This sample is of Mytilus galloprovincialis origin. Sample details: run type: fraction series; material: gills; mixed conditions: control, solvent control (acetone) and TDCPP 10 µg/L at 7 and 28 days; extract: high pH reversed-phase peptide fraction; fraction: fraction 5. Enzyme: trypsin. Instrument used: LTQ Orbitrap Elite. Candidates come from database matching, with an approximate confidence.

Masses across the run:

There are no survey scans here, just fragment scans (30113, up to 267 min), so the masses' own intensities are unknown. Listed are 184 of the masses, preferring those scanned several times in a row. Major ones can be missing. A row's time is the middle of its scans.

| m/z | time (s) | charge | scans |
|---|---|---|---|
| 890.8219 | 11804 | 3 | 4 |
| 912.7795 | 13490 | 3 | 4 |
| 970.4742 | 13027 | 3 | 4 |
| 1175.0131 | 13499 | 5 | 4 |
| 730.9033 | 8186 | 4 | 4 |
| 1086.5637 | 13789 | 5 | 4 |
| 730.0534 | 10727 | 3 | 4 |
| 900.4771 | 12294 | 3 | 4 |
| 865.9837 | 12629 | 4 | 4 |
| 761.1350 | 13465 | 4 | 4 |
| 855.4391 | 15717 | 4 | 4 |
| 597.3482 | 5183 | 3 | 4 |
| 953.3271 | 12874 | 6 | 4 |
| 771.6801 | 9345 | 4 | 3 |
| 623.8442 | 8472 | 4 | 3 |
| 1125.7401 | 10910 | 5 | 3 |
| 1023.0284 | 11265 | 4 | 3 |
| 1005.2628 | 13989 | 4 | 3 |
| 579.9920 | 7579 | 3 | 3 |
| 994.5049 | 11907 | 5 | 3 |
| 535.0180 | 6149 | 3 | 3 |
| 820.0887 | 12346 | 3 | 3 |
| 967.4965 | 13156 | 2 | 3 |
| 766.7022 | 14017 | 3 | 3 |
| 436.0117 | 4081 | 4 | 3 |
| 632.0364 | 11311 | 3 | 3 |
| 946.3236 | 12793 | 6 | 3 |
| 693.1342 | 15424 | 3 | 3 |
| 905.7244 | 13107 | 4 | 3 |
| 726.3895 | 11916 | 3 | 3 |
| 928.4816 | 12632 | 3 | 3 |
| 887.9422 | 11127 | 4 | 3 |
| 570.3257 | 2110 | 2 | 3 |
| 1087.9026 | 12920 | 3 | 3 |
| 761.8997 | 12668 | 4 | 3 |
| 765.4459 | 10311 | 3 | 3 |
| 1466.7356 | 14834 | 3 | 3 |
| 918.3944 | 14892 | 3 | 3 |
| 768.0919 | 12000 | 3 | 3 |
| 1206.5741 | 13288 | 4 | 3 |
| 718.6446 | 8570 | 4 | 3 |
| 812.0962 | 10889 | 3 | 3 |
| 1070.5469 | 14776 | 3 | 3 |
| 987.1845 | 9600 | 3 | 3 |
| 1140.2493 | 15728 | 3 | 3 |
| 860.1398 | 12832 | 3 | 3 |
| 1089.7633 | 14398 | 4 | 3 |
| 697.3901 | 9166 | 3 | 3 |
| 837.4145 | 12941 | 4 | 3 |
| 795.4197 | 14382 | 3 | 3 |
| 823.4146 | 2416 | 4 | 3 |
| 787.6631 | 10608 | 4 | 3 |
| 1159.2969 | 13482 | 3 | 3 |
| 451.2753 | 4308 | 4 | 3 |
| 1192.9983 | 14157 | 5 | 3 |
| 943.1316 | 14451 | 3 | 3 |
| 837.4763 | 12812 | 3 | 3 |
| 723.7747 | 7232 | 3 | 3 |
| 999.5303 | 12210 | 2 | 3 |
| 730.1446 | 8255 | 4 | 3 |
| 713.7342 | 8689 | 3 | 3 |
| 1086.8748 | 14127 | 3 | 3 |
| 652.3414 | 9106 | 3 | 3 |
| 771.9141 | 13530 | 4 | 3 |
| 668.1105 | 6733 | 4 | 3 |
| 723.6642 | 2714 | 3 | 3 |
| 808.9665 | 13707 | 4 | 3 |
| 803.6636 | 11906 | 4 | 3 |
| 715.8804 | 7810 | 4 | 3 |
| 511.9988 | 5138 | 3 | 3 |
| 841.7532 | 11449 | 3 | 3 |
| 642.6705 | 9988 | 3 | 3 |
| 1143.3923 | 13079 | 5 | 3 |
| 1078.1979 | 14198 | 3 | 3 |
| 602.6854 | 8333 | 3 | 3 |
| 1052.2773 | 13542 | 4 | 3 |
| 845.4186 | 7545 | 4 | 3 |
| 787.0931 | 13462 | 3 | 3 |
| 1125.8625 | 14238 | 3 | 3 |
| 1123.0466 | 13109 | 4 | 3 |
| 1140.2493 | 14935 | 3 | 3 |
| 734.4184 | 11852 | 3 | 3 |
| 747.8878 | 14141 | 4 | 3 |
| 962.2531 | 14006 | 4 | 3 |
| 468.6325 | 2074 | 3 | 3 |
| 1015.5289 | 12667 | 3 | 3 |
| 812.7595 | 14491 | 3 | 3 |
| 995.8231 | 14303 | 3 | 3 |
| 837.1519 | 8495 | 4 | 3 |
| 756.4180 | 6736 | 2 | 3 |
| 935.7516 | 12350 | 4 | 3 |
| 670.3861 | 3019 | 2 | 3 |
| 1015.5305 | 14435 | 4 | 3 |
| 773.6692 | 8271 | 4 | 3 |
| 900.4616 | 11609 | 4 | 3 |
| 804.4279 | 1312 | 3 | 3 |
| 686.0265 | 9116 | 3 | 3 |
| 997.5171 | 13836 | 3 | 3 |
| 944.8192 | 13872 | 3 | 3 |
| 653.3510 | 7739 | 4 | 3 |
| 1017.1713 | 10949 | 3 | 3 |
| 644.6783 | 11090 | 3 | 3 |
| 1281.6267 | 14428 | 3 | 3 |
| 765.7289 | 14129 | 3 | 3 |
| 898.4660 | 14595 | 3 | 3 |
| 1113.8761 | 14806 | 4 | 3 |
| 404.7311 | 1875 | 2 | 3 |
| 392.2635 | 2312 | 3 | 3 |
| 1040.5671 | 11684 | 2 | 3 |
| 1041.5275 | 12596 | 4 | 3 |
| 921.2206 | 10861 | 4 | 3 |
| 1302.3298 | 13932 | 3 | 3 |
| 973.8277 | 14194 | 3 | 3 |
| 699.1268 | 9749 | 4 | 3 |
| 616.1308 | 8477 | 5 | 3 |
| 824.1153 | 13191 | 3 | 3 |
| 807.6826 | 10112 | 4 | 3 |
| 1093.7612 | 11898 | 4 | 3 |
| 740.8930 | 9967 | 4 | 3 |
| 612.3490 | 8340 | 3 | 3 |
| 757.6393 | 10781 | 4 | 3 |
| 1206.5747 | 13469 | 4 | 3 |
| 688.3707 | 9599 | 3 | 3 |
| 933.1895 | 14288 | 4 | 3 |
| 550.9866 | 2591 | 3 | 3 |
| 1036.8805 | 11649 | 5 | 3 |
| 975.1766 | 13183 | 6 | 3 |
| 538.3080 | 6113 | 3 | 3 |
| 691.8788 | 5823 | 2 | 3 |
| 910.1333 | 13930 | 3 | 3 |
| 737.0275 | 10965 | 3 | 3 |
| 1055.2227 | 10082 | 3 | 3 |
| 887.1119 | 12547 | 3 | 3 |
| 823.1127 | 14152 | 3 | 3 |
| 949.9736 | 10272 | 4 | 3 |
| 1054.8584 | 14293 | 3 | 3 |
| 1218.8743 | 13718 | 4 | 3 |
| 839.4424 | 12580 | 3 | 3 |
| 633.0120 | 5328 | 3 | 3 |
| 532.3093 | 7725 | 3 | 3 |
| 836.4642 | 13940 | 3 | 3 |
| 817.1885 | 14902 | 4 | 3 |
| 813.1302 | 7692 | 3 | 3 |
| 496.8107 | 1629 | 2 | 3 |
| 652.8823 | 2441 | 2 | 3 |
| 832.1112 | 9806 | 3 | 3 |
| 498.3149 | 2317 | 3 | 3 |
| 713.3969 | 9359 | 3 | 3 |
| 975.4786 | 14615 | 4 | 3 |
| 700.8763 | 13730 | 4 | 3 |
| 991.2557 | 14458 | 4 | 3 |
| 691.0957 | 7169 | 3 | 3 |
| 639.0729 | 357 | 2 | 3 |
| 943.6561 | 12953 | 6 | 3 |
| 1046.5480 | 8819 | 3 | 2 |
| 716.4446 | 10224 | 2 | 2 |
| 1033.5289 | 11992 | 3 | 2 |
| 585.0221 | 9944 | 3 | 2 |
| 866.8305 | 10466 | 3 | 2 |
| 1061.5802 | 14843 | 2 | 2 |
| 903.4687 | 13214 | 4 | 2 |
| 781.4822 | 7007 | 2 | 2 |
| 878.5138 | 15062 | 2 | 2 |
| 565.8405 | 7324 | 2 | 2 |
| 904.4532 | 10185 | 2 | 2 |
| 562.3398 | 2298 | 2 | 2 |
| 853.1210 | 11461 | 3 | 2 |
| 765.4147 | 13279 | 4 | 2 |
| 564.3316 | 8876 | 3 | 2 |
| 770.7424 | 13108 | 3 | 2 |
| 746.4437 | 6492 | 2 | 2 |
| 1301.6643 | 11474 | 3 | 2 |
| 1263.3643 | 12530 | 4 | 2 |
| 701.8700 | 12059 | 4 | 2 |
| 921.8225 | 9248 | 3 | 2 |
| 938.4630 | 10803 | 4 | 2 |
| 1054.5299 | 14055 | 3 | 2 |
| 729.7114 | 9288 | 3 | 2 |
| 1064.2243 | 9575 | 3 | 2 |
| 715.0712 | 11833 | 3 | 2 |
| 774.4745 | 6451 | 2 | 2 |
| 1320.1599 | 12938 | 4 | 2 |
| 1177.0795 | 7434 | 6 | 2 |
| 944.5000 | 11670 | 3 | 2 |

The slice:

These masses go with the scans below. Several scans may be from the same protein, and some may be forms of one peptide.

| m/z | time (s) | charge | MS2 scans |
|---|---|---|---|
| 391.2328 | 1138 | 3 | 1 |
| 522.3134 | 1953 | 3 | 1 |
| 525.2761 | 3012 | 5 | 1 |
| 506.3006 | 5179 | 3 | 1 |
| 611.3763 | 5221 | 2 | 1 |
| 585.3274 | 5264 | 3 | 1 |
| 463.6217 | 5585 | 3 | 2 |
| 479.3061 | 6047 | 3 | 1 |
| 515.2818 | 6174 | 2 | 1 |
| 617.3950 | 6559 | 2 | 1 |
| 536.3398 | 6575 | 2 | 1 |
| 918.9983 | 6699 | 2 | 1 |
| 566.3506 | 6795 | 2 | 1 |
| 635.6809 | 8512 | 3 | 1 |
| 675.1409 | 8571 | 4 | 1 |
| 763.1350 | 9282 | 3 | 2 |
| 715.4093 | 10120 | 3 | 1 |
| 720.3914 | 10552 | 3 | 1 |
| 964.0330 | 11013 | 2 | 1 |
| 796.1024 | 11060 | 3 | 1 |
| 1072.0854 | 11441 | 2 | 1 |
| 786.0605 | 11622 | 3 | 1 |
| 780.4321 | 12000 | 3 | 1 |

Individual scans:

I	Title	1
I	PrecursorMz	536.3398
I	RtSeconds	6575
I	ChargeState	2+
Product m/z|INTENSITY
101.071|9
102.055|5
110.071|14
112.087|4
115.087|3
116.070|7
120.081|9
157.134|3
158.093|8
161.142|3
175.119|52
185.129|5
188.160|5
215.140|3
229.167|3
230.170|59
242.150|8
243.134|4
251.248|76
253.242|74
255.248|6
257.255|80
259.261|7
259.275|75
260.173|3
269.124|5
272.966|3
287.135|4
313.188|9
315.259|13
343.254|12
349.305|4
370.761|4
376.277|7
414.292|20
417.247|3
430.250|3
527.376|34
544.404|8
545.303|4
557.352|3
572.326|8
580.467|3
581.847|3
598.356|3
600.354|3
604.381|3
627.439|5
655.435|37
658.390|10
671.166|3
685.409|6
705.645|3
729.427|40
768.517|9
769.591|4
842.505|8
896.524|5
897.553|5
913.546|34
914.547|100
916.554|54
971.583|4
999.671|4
Peak labels:
ion	m/z
y1+ +R	175.119
y3+ +LE	417.247
y4+ +Q	545.303
y5+ +L	658.390
y6+ +A	729.427
b1+ +(+229.16)-I	343.254
b2+ +A	414.292
b3+ +L	527.376
b4+ +Q	655.435
b5+ +L	768.517
b6+ +E	897.553
y1-NH3+	158.093
y2-NH3+	287.135
a1+	315.259
a4+	627.439
internal ALQ	313.188
imm Q	101.071
imm E	102.055
imm R-NH3	112.087
cleaved tag	230.170
What it could be:
1. (+229.16)-IALQLER 0.98
Source protein: MSP domain-containing protein (MGAL_10B081579, A0A8B6GKV7)

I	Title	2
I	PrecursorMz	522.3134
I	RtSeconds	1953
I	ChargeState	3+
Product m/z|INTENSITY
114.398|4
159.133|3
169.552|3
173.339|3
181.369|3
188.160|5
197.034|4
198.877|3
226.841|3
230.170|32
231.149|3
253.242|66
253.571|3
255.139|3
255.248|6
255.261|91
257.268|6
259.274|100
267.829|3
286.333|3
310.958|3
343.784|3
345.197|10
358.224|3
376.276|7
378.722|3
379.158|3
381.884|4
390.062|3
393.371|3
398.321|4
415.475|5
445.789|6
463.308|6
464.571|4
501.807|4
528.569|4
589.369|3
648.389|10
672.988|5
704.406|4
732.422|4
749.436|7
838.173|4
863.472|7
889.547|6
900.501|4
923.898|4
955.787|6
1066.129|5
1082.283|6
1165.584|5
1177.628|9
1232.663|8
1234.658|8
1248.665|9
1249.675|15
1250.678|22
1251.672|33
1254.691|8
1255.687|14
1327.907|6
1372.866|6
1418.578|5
Peak labels:
ion	m/z
y1+ +K(+229.16)	376.276
y2+ +S	463.308
y4+ +GQ	648.389
y5+ +T	749.436
y6+ +N	863.472
b1+ +(+229.16)-D	345.197
cleaved tag	230.170
What it could be:
1. (+229.16)-DK(+229.16)NTGQSK(+229.16) 0.90
Source protein: Eukaryotic translation initiation factor 3 subunit G (MGAL_10B086930, A0A8B6FYC3)

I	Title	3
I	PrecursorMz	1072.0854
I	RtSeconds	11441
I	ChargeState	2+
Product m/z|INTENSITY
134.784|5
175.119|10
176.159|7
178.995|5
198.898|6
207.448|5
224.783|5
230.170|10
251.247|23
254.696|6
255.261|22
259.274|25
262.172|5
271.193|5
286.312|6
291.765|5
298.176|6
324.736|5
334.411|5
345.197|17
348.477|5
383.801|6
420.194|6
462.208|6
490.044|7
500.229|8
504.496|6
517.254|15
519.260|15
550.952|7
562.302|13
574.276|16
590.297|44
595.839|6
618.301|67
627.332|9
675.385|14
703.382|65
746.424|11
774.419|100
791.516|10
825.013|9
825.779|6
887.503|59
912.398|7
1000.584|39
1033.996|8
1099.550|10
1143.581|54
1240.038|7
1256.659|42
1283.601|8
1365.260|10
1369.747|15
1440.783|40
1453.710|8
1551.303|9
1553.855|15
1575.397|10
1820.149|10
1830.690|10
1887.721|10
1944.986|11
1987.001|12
Peak labels:
ion	m/z
y1+ +R	175.119
y4+ +PMN	517.254
y5+ +T	618.301
y10+	1143.581
y11+ +L	1256.659
y12+ +I	1369.747
y13+ +A	1440.783
y14+ +L	1553.855
b1+ +(+229.16)-D	345.197
b3+ +SS	519.260
b4+ +A	590.297
b5+ +L	703.382
b6+ +A	774.419
b7+ +I	887.503
b8+ +L	1000.584
y4-NH3+	500.229
a4+	562.302
a5+	675.385
a6+	746.424
internal PVT	298.176
internal PVTLDT	627.332
cleaved tag	230.170
What it could be:
1. (+229.16)-DSSALAILPVTLDTPMNR 0.99
Source protein: Dihydropteridine reductase (MGAL_10B048797, A0A8B6E8V1)

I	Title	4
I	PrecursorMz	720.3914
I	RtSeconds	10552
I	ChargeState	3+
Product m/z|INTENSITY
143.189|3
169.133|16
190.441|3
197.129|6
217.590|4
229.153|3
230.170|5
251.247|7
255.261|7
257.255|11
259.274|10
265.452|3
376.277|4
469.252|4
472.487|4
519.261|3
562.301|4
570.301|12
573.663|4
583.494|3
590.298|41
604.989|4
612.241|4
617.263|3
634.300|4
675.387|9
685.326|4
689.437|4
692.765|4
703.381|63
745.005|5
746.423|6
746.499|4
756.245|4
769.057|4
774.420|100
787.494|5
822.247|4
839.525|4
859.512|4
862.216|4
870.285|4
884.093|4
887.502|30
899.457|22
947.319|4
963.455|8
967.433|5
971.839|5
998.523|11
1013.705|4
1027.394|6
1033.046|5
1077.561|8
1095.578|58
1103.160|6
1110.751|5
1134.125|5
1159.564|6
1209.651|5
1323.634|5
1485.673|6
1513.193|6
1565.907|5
Relative to scan 3, the neutral mass is about 16.00 Da heavier. Shared peaks include scan 3's b3+, b4+, b5+, b6+ and b7+. Moved by the same mass: that scan's y5+ to 634.300.
Peak labels:
ion	m/z
y5+	634.300
y8+ +TLD	963.455
b3+ +(+229.16)-DSS	519.261
b4+ +A	590.298
b5+ +L	703.381
b6+ +A	774.420
b7+ +I	887.502
y4-CH4SO+	469.252
y5-CH4SO+	570.301
y6-CH4SO+	685.326
y8-CH4SO+	899.457
y9-CH4SO+	998.523
y10-CH4SO+	1095.578
a4+	562.301
a5+	675.387
a6+	746.423
a7+	859.512
internal PV-CO	169.133
internal PV	197.129
cleaved tag	230.170
What it could be:
1. (+229.16)-DSSALAILPVTLDTPM(+15.99)NR 0.90
Source protein: Dihydropteridine reductase (MGAL_10B048797, A0A8B6E8V1)

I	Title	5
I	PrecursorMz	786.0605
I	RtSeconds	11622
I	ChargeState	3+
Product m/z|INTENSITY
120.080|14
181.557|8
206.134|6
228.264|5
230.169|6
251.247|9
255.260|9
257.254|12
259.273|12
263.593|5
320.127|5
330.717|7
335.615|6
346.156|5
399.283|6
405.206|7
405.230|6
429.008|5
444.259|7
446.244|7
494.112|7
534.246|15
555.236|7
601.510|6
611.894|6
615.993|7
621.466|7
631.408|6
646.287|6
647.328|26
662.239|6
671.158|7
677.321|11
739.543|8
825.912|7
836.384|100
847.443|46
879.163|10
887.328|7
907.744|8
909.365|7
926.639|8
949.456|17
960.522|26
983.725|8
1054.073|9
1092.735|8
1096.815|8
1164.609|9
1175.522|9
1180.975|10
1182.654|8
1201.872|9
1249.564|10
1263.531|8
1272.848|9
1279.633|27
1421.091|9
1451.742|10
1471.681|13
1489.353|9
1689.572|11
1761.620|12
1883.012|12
Peak labels:
ion	m/z
y4+	534.246
y5+ +I	647.328
y7+ +SI	847.443
y8+ +L	960.522
y10+ +GF	1164.609
y11+ +D	1279.633
b2+ +(+229.16)-SE	446.244
b6+	836.384
b7+ +L	949.456
b10+ +QDG	1249.564
b9-NH3+	1175.522
imm F	120.080
cleaved tag	230.169
What it could be:
1. (+229.16)-SETSSDLQDGFLSIIQC(+57.02)AR 0.99
Source protein: Annexin (MGAL_10B044679, A0A8B6DAC4)

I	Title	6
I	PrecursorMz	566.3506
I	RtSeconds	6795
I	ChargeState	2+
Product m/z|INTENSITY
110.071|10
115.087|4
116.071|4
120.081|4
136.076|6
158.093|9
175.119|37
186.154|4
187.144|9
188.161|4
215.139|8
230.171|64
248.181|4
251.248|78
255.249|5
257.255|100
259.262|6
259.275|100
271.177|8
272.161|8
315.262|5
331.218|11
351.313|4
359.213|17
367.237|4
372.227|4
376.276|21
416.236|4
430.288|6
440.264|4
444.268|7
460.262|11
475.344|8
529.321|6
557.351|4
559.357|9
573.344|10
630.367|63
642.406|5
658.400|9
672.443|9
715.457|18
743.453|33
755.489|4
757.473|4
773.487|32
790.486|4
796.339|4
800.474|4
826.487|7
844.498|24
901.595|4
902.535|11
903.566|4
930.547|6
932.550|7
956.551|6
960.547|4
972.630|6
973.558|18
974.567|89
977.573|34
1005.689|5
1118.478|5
Peak labels:
ion	m/z
y1+ +R	175.119
y5+	559.357
y6+ +L	672.443
y7+ +T	773.487
b1+ +(+229.16)-E	359.213
b2+ +T	460.262
b3+ +L	573.344
b4+ +G	630.367
b5+ +L	743.453
b6+ +T	844.498
y1-NH3+	158.093
y2-NH3+	271.177
y3-NH3+	372.227
b6-H2O+	826.487
a1+	331.218
a5+	715.457
parent-H2O++	557.351
internal TLG	272.161
cleaved tag	230.171
What it could be:
1. (+229.16)-ETLGLTLR 0.99
Source protein: HSPA12A (HSPA12A, G9G140)

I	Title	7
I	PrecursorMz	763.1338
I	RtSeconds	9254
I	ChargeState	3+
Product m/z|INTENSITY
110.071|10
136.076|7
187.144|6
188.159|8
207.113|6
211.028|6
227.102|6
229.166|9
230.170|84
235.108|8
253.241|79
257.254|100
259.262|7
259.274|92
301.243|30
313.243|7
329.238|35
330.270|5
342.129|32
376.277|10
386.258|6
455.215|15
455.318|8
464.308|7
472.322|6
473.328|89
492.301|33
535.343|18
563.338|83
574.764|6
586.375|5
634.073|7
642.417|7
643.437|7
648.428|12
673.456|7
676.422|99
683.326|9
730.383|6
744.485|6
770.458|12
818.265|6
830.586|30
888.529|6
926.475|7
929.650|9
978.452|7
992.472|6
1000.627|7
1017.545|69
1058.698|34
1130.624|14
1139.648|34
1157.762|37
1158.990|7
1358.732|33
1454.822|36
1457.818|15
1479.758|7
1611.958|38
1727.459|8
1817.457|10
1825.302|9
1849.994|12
Peak labels:
ion	m/z
y1+ +K(+229.16)	376.277
y2+ +P	473.328
y3+ +K(+229.16)	830.586
y4+ +V	929.650
y5+ +E	1058.698
y6+ +V	1157.762
y10+	1611.958
b1+ +(+229.16)-V	329.238
b2+ +Y	492.301
b3+ +A	563.338
b4+ +L	676.422
b7+ +PED	1017.545
b8+ +I	1130.624
b10+ +VE	1358.732
b11+ +V	1457.818
y2-H2O+	455.318
a1+	301.243
a2+	464.308
a3+	535.343
a4+	648.428
internal YA-CO	207.113
internal PE	227.102
internal YA	235.108
internal PED	342.129
internal LPED	455.215
internal EVK(+229.16)	586.375
internal PEDIVE	683.326
imm Y	136.076
cleaved tag	230.170
What it could be:
1. (+229.16)-VYALPEDIVEVK(+229.16)PK(+229.16) 0.99
Source protein: Plastin-3 (MGAL_10B016256, A0A8B6C763)

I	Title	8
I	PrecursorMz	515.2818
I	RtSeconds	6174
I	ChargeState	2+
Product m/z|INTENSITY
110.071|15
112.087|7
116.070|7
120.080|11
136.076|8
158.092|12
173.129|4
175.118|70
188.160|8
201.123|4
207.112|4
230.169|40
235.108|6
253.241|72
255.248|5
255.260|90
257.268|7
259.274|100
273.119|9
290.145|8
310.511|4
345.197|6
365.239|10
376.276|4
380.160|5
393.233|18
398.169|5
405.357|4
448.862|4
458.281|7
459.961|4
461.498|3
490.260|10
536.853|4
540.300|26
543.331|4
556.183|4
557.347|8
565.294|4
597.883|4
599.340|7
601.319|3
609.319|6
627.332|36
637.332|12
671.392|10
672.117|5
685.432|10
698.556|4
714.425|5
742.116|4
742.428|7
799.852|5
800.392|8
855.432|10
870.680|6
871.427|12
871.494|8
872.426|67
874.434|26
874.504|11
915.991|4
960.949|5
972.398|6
Peak labels: nothing assigned
What it could be: none found

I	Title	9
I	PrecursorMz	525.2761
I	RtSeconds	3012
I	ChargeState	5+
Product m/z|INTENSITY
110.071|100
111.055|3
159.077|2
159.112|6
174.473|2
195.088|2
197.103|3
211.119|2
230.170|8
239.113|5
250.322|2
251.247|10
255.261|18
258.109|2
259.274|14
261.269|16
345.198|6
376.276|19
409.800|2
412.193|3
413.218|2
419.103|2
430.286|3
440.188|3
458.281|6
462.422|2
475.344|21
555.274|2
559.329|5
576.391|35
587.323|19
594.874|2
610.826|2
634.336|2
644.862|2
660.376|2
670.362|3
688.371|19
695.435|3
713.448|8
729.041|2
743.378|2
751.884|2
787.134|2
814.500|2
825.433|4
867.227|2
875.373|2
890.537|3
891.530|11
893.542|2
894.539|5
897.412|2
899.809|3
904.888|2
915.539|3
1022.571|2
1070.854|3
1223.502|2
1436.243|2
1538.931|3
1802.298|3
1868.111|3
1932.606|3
Peak labels:
ion	m/z
y1+ +K(+229.16)	376.276
y2+ +V	475.344
y3+ +T	576.391
y4+ +H	713.448
y5+ +T	814.500
y6+ +T	915.539
b1+ +(+229.16)-D	345.198
b2+ +I	458.281
b3+ +E	587.323
b4+ +T	688.371
b5+ +H	825.433
b5++	413.218
y4-H2O+	695.435
b4-H2O+	670.362
b9-H2O++	555.274
a2+	430.286
a3+	559.329
a4+	660.376
internal GT	159.077
internal HG	195.088
internal TH-CO	211.119
internal TH	239.113
imm H	110.071
cleaved tag	230.170
What it could be:
1. (+229.16)-DIETHGGTSHASVEGTTHTVK(+229.16) 0.99
Source protein: Plastin-3 (MGAL_10B016256, A0A8B6C763)

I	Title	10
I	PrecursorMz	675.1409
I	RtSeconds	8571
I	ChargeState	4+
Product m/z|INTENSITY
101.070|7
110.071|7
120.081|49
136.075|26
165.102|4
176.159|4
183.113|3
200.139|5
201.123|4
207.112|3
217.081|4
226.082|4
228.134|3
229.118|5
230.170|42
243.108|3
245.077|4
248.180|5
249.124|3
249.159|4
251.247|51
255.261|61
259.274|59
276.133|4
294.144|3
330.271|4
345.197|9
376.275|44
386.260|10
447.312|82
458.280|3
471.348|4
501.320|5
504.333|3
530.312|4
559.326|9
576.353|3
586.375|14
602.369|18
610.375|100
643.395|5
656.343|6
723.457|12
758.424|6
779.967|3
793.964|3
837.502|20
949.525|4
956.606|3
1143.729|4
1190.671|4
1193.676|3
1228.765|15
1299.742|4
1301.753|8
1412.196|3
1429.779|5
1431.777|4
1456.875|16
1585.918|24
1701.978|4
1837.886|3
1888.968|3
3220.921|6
Peak labels:
ion	m/z
y1+ +K(+229.16)	376.275
y2+ +A	447.312
y3+ +Y	610.375
y4+ +L	723.457
y5+ +N	837.502
b2+ +IK(+229.16)	471.348
b3+ +D	586.375
b4+ +G	643.395
b7+ +K(+229.16)LD	1228.765
b9+ +ID	1456.875
b10+ +E	1585.918
internal NL-CO	200.139
internal LD-CO	201.123
internal DE-CO	217.081
internal NL	228.134
internal LD	229.118
internal QN	243.108
internal DE	245.077
internal FQ	276.133
internal K(+229.16)DG	530.312
imm Q	101.070
imm F	120.081
imm Y	136.075
cleaved tag	230.170
What it could be:
1. IK(+229.16)DGK(+229.16)LDIDEFQNLYAK(+229.16) 0.99
Source protein: Plastin-3 (MGAL_10B016256, A0A8B6C763)

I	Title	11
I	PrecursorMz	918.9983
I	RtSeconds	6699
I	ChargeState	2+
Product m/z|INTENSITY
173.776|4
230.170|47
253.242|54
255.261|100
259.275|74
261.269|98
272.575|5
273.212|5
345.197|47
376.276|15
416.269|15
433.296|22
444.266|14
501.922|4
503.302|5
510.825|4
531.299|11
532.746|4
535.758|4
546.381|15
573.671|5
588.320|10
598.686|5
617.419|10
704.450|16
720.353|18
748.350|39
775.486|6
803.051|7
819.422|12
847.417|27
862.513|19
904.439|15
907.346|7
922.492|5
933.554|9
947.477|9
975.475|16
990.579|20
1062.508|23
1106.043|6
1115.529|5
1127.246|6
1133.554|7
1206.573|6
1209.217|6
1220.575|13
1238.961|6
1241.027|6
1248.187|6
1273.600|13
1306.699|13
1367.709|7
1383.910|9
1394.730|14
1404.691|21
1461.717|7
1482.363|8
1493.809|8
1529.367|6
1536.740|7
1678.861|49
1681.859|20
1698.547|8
Peak labels:
ion	m/z
y1+ +K(+229.16)	376.276
y2+ +G	433.296
y3+ +L	546.381
y4+ +A	617.419
y5+ +S	704.450
y6+ +A	775.486
y7+ +S	862.513
y8+ +A	933.554
y9+ +G	990.579
y12+ +GC(+57.02)V	1306.699
b1+ +(+229.16)-D	345.197
b2+ +V	444.266
b3+ +S	531.299
b4+ +G	588.320
b5+ +C(+57.02)	748.350
b6+ +V	847.417
b7+ +G	904.439
b8+ +A	975.475
b9+ +S	1062.508
b10+ +A	1133.554
b11+ +S	1220.575
b13+ +AL	1404.691
b14+ +G	1461.717
b10-H2O+	1115.529
b12-H2O+	1273.600
a2+	416.269
a3+	503.302
a5+	720.353
a6+	819.422
a8+	947.477
cleaved tag	230.170
What it could be:
1. (+229.16)-DVSGC(+57.02)VGASASALGK(+229.16) 0.99
Source protein: DUF4773 domain-containing protein (MGAL_10B088276, A0A8B6BMP2)

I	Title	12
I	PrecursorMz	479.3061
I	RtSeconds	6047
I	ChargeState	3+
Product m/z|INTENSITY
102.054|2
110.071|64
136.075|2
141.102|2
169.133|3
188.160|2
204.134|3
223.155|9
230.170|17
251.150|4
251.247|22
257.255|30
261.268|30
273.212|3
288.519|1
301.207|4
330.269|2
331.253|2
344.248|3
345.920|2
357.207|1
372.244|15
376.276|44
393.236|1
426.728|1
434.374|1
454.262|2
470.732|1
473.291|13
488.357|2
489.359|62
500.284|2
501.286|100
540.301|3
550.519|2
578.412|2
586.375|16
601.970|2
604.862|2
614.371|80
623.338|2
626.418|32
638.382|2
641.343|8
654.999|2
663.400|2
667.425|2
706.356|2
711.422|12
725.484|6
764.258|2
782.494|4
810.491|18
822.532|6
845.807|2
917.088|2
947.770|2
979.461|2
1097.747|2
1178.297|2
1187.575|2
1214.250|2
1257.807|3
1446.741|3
Peak labels:
ion	m/z
y1+ +K(+229.16)	376.276
y2+ +L	489.359
y3+ +H	626.418
y4+ +V	725.484
y5+ +P	822.532
b1+ +(+229.16)-A	301.207
b2+ +A	372.244
b3+ +E	501.286
b4+ +I	614.371
b5+ +P	711.422
b6+ +V	810.491
a1+	273.212
a2+	344.248
a3+	473.291
a4+	586.375
a6+	782.494
internal HL-CO	223.155
internal HL	251.150
imm E	102.054
imm H	110.071
cleaved tag	230.170
What it could be:
1. (+229.16)-AAEIPVHLK(+229.16) 0.99
Source protein: Glutathione S-transferase (MGAL_10B047870, A0A8B6H6E0)

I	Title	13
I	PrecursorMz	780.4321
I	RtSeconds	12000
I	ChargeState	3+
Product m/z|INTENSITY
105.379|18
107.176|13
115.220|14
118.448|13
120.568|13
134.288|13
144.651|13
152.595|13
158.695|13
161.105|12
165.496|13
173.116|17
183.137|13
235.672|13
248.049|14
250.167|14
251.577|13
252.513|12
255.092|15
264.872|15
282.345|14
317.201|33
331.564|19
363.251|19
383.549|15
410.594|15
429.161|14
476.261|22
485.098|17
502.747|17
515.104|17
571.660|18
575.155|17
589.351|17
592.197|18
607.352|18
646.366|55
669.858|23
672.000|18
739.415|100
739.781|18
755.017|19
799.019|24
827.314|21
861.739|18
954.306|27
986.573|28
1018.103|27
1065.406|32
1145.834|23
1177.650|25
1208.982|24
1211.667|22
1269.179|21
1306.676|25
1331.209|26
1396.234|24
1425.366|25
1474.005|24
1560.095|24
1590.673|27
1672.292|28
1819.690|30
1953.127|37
Peak labels:
ion	m/z
y4+	476.261
y5+ +I	589.351
y6+ +G	646.366
y9+ +VQL	986.573
b1+ +(+229.16)-S	317.201
b5+	739.415
What it could be:
1. (+229.16)-SLPPDVTDAEVVQLGIPFGR 0.85
Source protein: Polypyrimidine tract-binding protein 1 (MGAL_10B090586, A0A8B6BKT4)

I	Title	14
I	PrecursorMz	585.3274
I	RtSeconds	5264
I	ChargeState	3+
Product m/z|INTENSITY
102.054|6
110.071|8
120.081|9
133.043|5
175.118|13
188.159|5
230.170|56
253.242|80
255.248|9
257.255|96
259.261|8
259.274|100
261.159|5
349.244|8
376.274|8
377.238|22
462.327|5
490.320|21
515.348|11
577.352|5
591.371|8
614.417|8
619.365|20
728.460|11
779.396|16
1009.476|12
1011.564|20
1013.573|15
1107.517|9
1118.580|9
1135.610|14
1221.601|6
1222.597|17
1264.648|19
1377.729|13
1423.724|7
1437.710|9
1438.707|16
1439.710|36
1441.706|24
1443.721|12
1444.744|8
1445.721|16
Peak labels:
ion	m/z
y1+ +R	175.118
y7+	1135.610
y8+ +E	1264.648
y9+ +I	1377.729
b1+ +(+229.16)-F	377.238
b2+ +I	490.320
b3+ +E	619.365
b4+ +C(+57.02)	779.396
b6+ +TE	1009.476
b8+ +NV	1222.597
y2-NH3+	515.348
y3-NH3+	614.417
y4-NH3+	728.460
y7-NH3+	1118.580
a1+	349.244
a2+	462.327
a3+	591.371
imm E	102.054
imm F	120.081
imm C(cam)	133.043
cleaved tag	230.170
What it could be:
1. (+229.16)-FIEC(+57.02)TENVK(+229.16)R 0.99
Source protein: Coatomer subunit beta (MGAL_10B014351, A0A8B6F1F4)

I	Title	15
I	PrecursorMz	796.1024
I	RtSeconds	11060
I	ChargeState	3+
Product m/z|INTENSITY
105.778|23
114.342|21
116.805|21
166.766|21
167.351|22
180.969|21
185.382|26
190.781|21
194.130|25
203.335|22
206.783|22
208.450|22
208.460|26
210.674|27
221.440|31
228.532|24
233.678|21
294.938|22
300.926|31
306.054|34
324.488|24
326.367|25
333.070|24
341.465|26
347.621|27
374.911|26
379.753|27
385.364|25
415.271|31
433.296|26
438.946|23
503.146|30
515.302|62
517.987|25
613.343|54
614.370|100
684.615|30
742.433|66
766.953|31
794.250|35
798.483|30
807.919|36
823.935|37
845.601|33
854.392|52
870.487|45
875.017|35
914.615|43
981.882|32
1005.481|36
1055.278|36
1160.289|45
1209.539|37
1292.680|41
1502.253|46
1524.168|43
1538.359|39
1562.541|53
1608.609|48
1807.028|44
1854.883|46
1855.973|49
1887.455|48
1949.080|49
Peak labels:
ion	m/z
y5+	613.343
y8+ +NYD	1005.481
b3+ +(+229.16)-GID	515.302
b4+ +V	614.370
b5+ +Q	742.433
b6+ +Q	870.487
What it could be:
1. (+229.16)-GIDVQQVSLVINYDLPNNR 0.90
Source protein: RNA helicase (MGAL_10B070386, A0A8B6CGZ2)

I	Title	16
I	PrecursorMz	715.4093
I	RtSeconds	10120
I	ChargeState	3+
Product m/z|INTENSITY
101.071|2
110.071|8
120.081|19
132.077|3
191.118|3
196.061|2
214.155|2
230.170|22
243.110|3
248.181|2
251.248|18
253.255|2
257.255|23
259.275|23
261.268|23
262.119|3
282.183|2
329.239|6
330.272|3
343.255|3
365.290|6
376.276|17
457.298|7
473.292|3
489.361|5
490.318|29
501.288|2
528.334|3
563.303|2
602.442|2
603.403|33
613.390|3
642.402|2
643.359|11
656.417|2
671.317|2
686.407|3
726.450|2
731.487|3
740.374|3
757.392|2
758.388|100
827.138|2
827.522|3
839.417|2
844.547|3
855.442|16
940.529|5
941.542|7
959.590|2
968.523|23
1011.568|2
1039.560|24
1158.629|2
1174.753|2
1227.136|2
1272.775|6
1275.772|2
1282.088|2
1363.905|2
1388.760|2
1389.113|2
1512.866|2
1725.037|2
Peak labels:
ion	m/z
y1+ +K(+229.16)	376.276
y2+ +N	490.318
y3+ +I	603.403
y5+ +QL	844.547
b1+ +(+229.16)-V	329.239
b2+ +Q	457.298
b3+ +A	528.334
b4+ +D	643.359
b5+ +D	758.388
b6+ +P	855.442
b7+ +I	968.523
b8+ +A	1039.560
y2-NH3+	473.292
y5-NH3+	827.522
b5-H2O+	740.374
a7+	940.529
a8+	1011.568
internal NQ	243.110
internal FN	262.119
internal PIA	282.183
imm Q	101.071
imm F	120.081
cleaved tag	230.170
What it could be:
1. (+229.16)-VQADDPIAFNQLINK(+229.16) 0.99
Source protein: Coatomer subunit beta (MGAL_10B014351, A0A8B6F1F4)

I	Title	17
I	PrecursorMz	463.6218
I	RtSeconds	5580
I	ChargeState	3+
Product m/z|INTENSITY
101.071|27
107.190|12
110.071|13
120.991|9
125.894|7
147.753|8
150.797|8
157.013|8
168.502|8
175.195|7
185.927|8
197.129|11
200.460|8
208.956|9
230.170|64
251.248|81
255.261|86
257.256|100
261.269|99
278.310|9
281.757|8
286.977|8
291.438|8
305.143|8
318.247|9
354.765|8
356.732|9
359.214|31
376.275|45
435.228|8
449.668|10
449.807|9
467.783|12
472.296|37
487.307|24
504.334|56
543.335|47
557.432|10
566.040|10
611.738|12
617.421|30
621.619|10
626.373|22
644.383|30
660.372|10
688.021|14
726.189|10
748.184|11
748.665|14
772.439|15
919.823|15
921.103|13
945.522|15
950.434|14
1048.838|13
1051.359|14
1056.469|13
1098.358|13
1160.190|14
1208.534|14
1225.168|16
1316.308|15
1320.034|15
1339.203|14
Peak labels:
ion	m/z
y1+ +K(+229.16)	376.275
y2+ +Q	504.334
y3+ +I	617.421
b1+ +(+229.16)-E	359.214
b2+ +L	472.296
b3+ +A	543.335
b4+ +T	644.383
b5+ +Q	772.439
y2-NH3+	487.307
b4-H2O+	626.373
imm Q	101.071
cleaved tag	230.170
What it could be:
1. (+229.16)-ELATQIQK(+229.16) 0.99
Source protein: RNA helicase (MGAL_10B070386, A0A8B6CGZ2)

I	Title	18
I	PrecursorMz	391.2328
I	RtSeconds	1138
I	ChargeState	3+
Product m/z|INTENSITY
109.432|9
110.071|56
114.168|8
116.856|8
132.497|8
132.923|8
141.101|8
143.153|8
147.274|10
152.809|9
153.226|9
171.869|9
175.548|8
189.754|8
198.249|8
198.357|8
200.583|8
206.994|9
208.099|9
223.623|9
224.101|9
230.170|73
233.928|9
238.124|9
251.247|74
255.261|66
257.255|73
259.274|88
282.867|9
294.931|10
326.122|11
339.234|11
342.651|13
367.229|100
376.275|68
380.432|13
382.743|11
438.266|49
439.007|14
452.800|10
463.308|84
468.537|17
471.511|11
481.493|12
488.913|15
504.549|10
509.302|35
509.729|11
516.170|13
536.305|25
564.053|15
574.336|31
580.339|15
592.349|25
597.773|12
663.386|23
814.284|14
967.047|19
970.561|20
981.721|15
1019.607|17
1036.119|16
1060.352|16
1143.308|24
Peak labels:
ion	m/z
y1+ +K(+229.16)	376.275
y2+ +S	463.308
y3+ +E	592.349
y4+ +A	663.386
b1+ +(+229.16)-H	367.229
b2+ +A	438.266
b3+ +A	509.302
b4+ +A	580.339
y3-H2O+	574.336
a1+	339.234
imm H	110.071
cleaved tag	230.170
What it could be:
1. (+229.16)-HAAAESK(+229.16) 0.99
Source protein: Importin-7 (MGAL_10B021751, A0A8B6CT69)

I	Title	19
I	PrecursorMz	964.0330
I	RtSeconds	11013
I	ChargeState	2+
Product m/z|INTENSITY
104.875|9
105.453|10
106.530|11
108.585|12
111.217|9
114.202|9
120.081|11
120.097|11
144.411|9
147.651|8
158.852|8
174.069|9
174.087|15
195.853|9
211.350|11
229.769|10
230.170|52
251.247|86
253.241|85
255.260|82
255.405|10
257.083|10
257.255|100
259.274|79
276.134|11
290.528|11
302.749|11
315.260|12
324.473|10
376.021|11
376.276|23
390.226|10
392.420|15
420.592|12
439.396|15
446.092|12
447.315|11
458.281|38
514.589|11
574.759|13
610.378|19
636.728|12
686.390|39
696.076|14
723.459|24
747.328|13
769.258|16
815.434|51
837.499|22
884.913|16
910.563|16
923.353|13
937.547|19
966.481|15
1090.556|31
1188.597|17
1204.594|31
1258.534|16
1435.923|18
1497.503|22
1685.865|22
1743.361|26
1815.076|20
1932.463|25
Relative to scan 10, the neutral mass is about 770.48 Da lighter. The peaks in common include scan 10's y1+, y2+, y3+, y4+ and y5+. Moved by the same mass: scan 10's b7+ to 458.281 (b2+ here), b9+ to 686.390 (b4+ here), b10+ to 815.434 (b5+ here).
Peak labels:
ion	m/z
y1+ +K(+229.16)	376.276
y2+ +A	447.315
y3+ +Y	610.378
y4+ +L	723.459
y5+ +N	837.499
b2+ +(+229.16)-LD	458.281
b4+ +ID	686.390
b5+ +E	815.434
b7+ +FQ	1090.556
b8+ +N	1204.594
a1+	315.260
imm F	120.081
cleaved tag	230.170
What it could be:
1. (+229.16)-LDIDEFQNLYAK(+229.16) 0.99
Source protein: Plastin-3 (MGAL_10B016256, A0A8B6C763)

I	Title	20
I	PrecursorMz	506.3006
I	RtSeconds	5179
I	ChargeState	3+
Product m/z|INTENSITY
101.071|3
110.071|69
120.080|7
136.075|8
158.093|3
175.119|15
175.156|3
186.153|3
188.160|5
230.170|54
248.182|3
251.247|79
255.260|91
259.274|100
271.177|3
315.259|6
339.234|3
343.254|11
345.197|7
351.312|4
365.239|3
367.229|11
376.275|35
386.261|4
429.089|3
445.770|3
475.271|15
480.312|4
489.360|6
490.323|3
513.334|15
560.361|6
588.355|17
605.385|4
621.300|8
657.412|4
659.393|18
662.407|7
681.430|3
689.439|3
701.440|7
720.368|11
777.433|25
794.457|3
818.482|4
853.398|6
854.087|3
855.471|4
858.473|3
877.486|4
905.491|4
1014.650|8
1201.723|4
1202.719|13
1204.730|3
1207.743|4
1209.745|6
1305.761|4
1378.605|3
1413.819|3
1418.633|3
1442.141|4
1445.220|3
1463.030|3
Peak labels:
ion	m/z
y1+ +K(+229.16)	376.275
y2+ +H	513.334
b1+ +(+229.16)-I	343.254
b3+ +YV	605.385
b4+ +G	662.407
b5+ +D	777.433
b6+ +Q	905.491
a1+	315.259
imm Q	101.071
imm H	110.071
imm Y	136.075
cleaved tag	230.170
What it could be:
1. (+229.16)-IYVGDQVHK(+229.16) 0.90
Source protein: Exportin-7 (MGAL_10B007931, A0A8B6DVQ8)

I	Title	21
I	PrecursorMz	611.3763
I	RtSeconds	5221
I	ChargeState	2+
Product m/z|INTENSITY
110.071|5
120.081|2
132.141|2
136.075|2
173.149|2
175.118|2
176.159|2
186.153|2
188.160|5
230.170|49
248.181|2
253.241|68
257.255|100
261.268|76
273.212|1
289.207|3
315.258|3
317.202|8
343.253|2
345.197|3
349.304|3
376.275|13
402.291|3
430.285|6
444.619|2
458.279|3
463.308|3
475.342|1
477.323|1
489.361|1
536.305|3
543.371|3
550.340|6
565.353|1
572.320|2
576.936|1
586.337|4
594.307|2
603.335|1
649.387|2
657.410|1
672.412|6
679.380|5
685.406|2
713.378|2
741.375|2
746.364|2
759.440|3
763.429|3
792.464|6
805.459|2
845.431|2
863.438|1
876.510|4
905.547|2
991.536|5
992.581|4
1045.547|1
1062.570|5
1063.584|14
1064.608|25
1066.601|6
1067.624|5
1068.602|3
Peak labels:
ion	m/z
y1+ +K(+229.16)	376.275
y2+ +S	463.308
y3+ +S	550.340
y4+ +E	679.380
y5+ +L	792.464
y6+ +I	905.547
b1+ +(+229.16)-S	317.202
b2+ +I	430.285
b3+ +L	543.371
b4+ +E	672.412
b5+ +S	759.440
a1+	289.207
a2+	402.291
cleaved tag	230.170
What it could be:
1. (+229.16)-SILESSK(+229.16) 0.85
Source protein: Titin (MGAL_10B059352, A0A8B6G036)
Likely also present: (+229.16)-DLAGVC(+57.02)K(+229.16), charge 2, m/z 610.86; its peaks: b2+ 458.279, y2+ 536.305, b4+ 586.337, b5+ 685.406, y5+ 763.429, b6+ 845.431, y6+ 876.510

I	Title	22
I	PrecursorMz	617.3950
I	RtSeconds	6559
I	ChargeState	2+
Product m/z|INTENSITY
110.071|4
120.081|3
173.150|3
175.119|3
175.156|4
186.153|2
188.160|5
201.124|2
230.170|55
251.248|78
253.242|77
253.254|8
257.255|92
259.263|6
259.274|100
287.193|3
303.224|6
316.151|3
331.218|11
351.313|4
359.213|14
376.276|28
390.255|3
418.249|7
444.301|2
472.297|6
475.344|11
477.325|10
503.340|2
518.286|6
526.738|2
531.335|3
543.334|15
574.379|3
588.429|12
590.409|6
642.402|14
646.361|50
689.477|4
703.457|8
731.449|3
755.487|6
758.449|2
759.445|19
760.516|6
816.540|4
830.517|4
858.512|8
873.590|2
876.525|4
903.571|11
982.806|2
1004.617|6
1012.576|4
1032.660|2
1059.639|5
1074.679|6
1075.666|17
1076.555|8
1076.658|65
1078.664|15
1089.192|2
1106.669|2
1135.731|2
Peak labels:
ion	m/z
y1+ +K(+229.16)	376.276
y2+ +V	475.344
y3+ +I	588.429
y4+ +D	703.457
y5+ +L	816.540
y6+ +S	903.571
b1+ +(+229.16)-T	331.218
b2+ +S	418.249
b3+ +L	531.335
b4+ +D	646.361
b5+ +I	759.445
b6+ +V	858.512
a1+	303.224
a2+	390.255
a3+	503.340
a5+	731.449
a6+	830.517
internal SLD	316.151
cleaved tag	230.170
What it could be:
1. (+229.16)-TSLDIVK(+229.16) 0.99
Source protein: Prefoldin subunit 3 (MGAL_10B048039, A0A8B6GC26)

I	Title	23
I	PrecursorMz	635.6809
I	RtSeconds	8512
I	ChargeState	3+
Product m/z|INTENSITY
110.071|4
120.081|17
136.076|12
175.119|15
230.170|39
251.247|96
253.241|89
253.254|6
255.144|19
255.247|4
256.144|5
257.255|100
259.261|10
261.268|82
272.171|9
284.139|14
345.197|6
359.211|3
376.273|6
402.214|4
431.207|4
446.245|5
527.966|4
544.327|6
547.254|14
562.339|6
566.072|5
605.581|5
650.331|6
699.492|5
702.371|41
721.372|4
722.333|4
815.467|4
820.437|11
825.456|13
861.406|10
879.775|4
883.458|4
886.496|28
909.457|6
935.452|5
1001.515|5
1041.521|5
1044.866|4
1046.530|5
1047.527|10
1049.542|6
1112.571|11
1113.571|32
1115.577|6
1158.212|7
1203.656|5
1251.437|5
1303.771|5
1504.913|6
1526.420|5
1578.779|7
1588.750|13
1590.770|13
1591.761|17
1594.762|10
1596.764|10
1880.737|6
Peak labels:
ion	m/z
y1+ +R	175.119
y2+ +P	272.171
y5+ +PWF	702.371
y6+ +I	815.467
y7+ +A	886.496
y8+ +D	1001.515
b1+ +(+229.16)-D	345.197
b3+ +SD	547.254
b7+	1203.656
y2-NH3+	255.144
y3-NH3+	402.214
imm F	120.081
cleaved tag	230.170
What it could be:
1. (+229.16)-DSDK(+229.16)DAIPWFPR 0.99
Source protein: phenylalanine 4-monooxygenase (MGAL_10B064416, A0A8B6DP95)

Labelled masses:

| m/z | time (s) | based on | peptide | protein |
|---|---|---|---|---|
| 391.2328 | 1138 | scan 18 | (+229.16)-HAAAESK(+229.16) | Importin-7 (A0A8B6CT69) |
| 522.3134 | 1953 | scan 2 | (+229.16)-DK(+229.16)NTGQSK(+229.16) | Eukaryotic translation initiation factor 3 subunit G (A0A8B6FYC3) |
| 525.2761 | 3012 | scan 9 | (+229.16)-DIETHGGTSHASVEGTTHTVK(+229.16) | Plastin-3 (A0A8B6C763) |
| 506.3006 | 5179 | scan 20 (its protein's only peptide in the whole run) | (+229.16)-IYVGDQVHK(+229.16) | Exportin-7 (A0A8B6DVQ8) (rests on one peptide) |
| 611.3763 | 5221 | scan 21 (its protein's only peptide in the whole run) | (+229.16)-SILESSK(+229.16) | Titin (A0A8B6G036) (rests on one peptide) |
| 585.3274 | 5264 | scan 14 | (+229.16)-FIEC(+57.02)TENVK(+229.16)R | Coatomer subunit beta (A0A8B6F1F4) |
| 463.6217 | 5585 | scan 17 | (+229.16)-ELATQIQK(+229.16) | RNA helicase (A0A8B6CGZ2) |
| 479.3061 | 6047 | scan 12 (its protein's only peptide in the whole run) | (+229.16)-AAEIPVHLK(+229.16) | Glutathione S-transferase (A0A8B6H6E0) (rests on one peptide) |
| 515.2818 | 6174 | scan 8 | no label | - |
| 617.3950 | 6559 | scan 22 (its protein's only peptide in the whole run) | (+229.16)-TSLDIVK(+229.16) | Prefoldin subunit 3 (A0A8B6GC26) (rests on one peptide) |
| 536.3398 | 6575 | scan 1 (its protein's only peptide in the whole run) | (+229.16)-IALQLER | MSP domain-containing protein (A0A8B6GKV7) (rests on one peptide) |
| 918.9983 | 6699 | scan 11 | (+229.16)-DVSGC(+57.02)VGASASALGK(+229.16) | DUF4773 domain-containing protein (A0A8B6BMP2) |
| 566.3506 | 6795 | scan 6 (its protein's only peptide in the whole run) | (+229.16)-ETLGLTLR | HSPA12A (rests on one peptide) |
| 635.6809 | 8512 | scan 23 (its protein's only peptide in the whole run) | (+229.16)-DSDK(+229.16)DAIPWFPR | phenylalanine 4-monooxygenase (A0A8B6DP95) (rests on one peptide) |
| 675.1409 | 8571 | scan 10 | IK(+229.16)DGK(+229.16)LDIDEFQNLYAK(+229.16) | Plastin-3 (A0A8B6C763) |
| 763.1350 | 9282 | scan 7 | (+229.16)-VYALPEDIVEVK(+229.16)PK(+229.16) | Plastin-3 (A0A8B6C763) |
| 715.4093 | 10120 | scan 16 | (+229.16)-VQADDPIAFNQLINK(+229.16) | Coatomer subunit beta (A0A8B6F1F4) |
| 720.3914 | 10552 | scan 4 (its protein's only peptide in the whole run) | (+229.16)-DSSALAILPVTLDTPM(+15.99)NR | Dihydropteridine reductase (A0A8B6E8V1) (rests on one peptide) |
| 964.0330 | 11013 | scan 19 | (+229.16)-LDIDEFQNLYAK(+229.16) | Plastin-3 (A0A8B6C763) |
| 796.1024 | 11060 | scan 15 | (+229.16)-GIDVQQVSLVINYDLPNNR | RNA helicase (A0A8B6CGZ2) |
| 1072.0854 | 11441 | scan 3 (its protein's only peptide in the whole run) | (+229.16)-DSSALAILPVTLDTPMNR | Dihydropteridine reductase (A0A8B6E8V1) (rests on one peptide) |
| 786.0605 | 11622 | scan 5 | (+229.16)-SETSSDLQDGFLSIIQC(+57.02)AR | Annexin (A0A8B6DAC4) |
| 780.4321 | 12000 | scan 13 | (+229.16)-SLPPDVTDAEVVQLGIPFGR | Polypyrimidine tract-binding protein 1 (A0A8B6BKT4) |

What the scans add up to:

- Scans 7, 9, 10 and 19: 4 peptides of Plastin-3 (MGAL_10B016256, A0A8B6C763). These scans cover residues 63-79, 99-119 and 588-601 of its 623 residues.
- Scans 14 and 16: 2 peptides of Coatomer subunit beta (MGAL_10B014351, A0A8B6F1F4). These scans cover residues 587-596 and 683-697 of its 977 residues.
- Scans 15 and 17: 2 peptides of RNA helicase (MGAL_10B070386, A0A8B6CGZ2). These scans cover residues 105-112 and 328-346 of its 399 residues.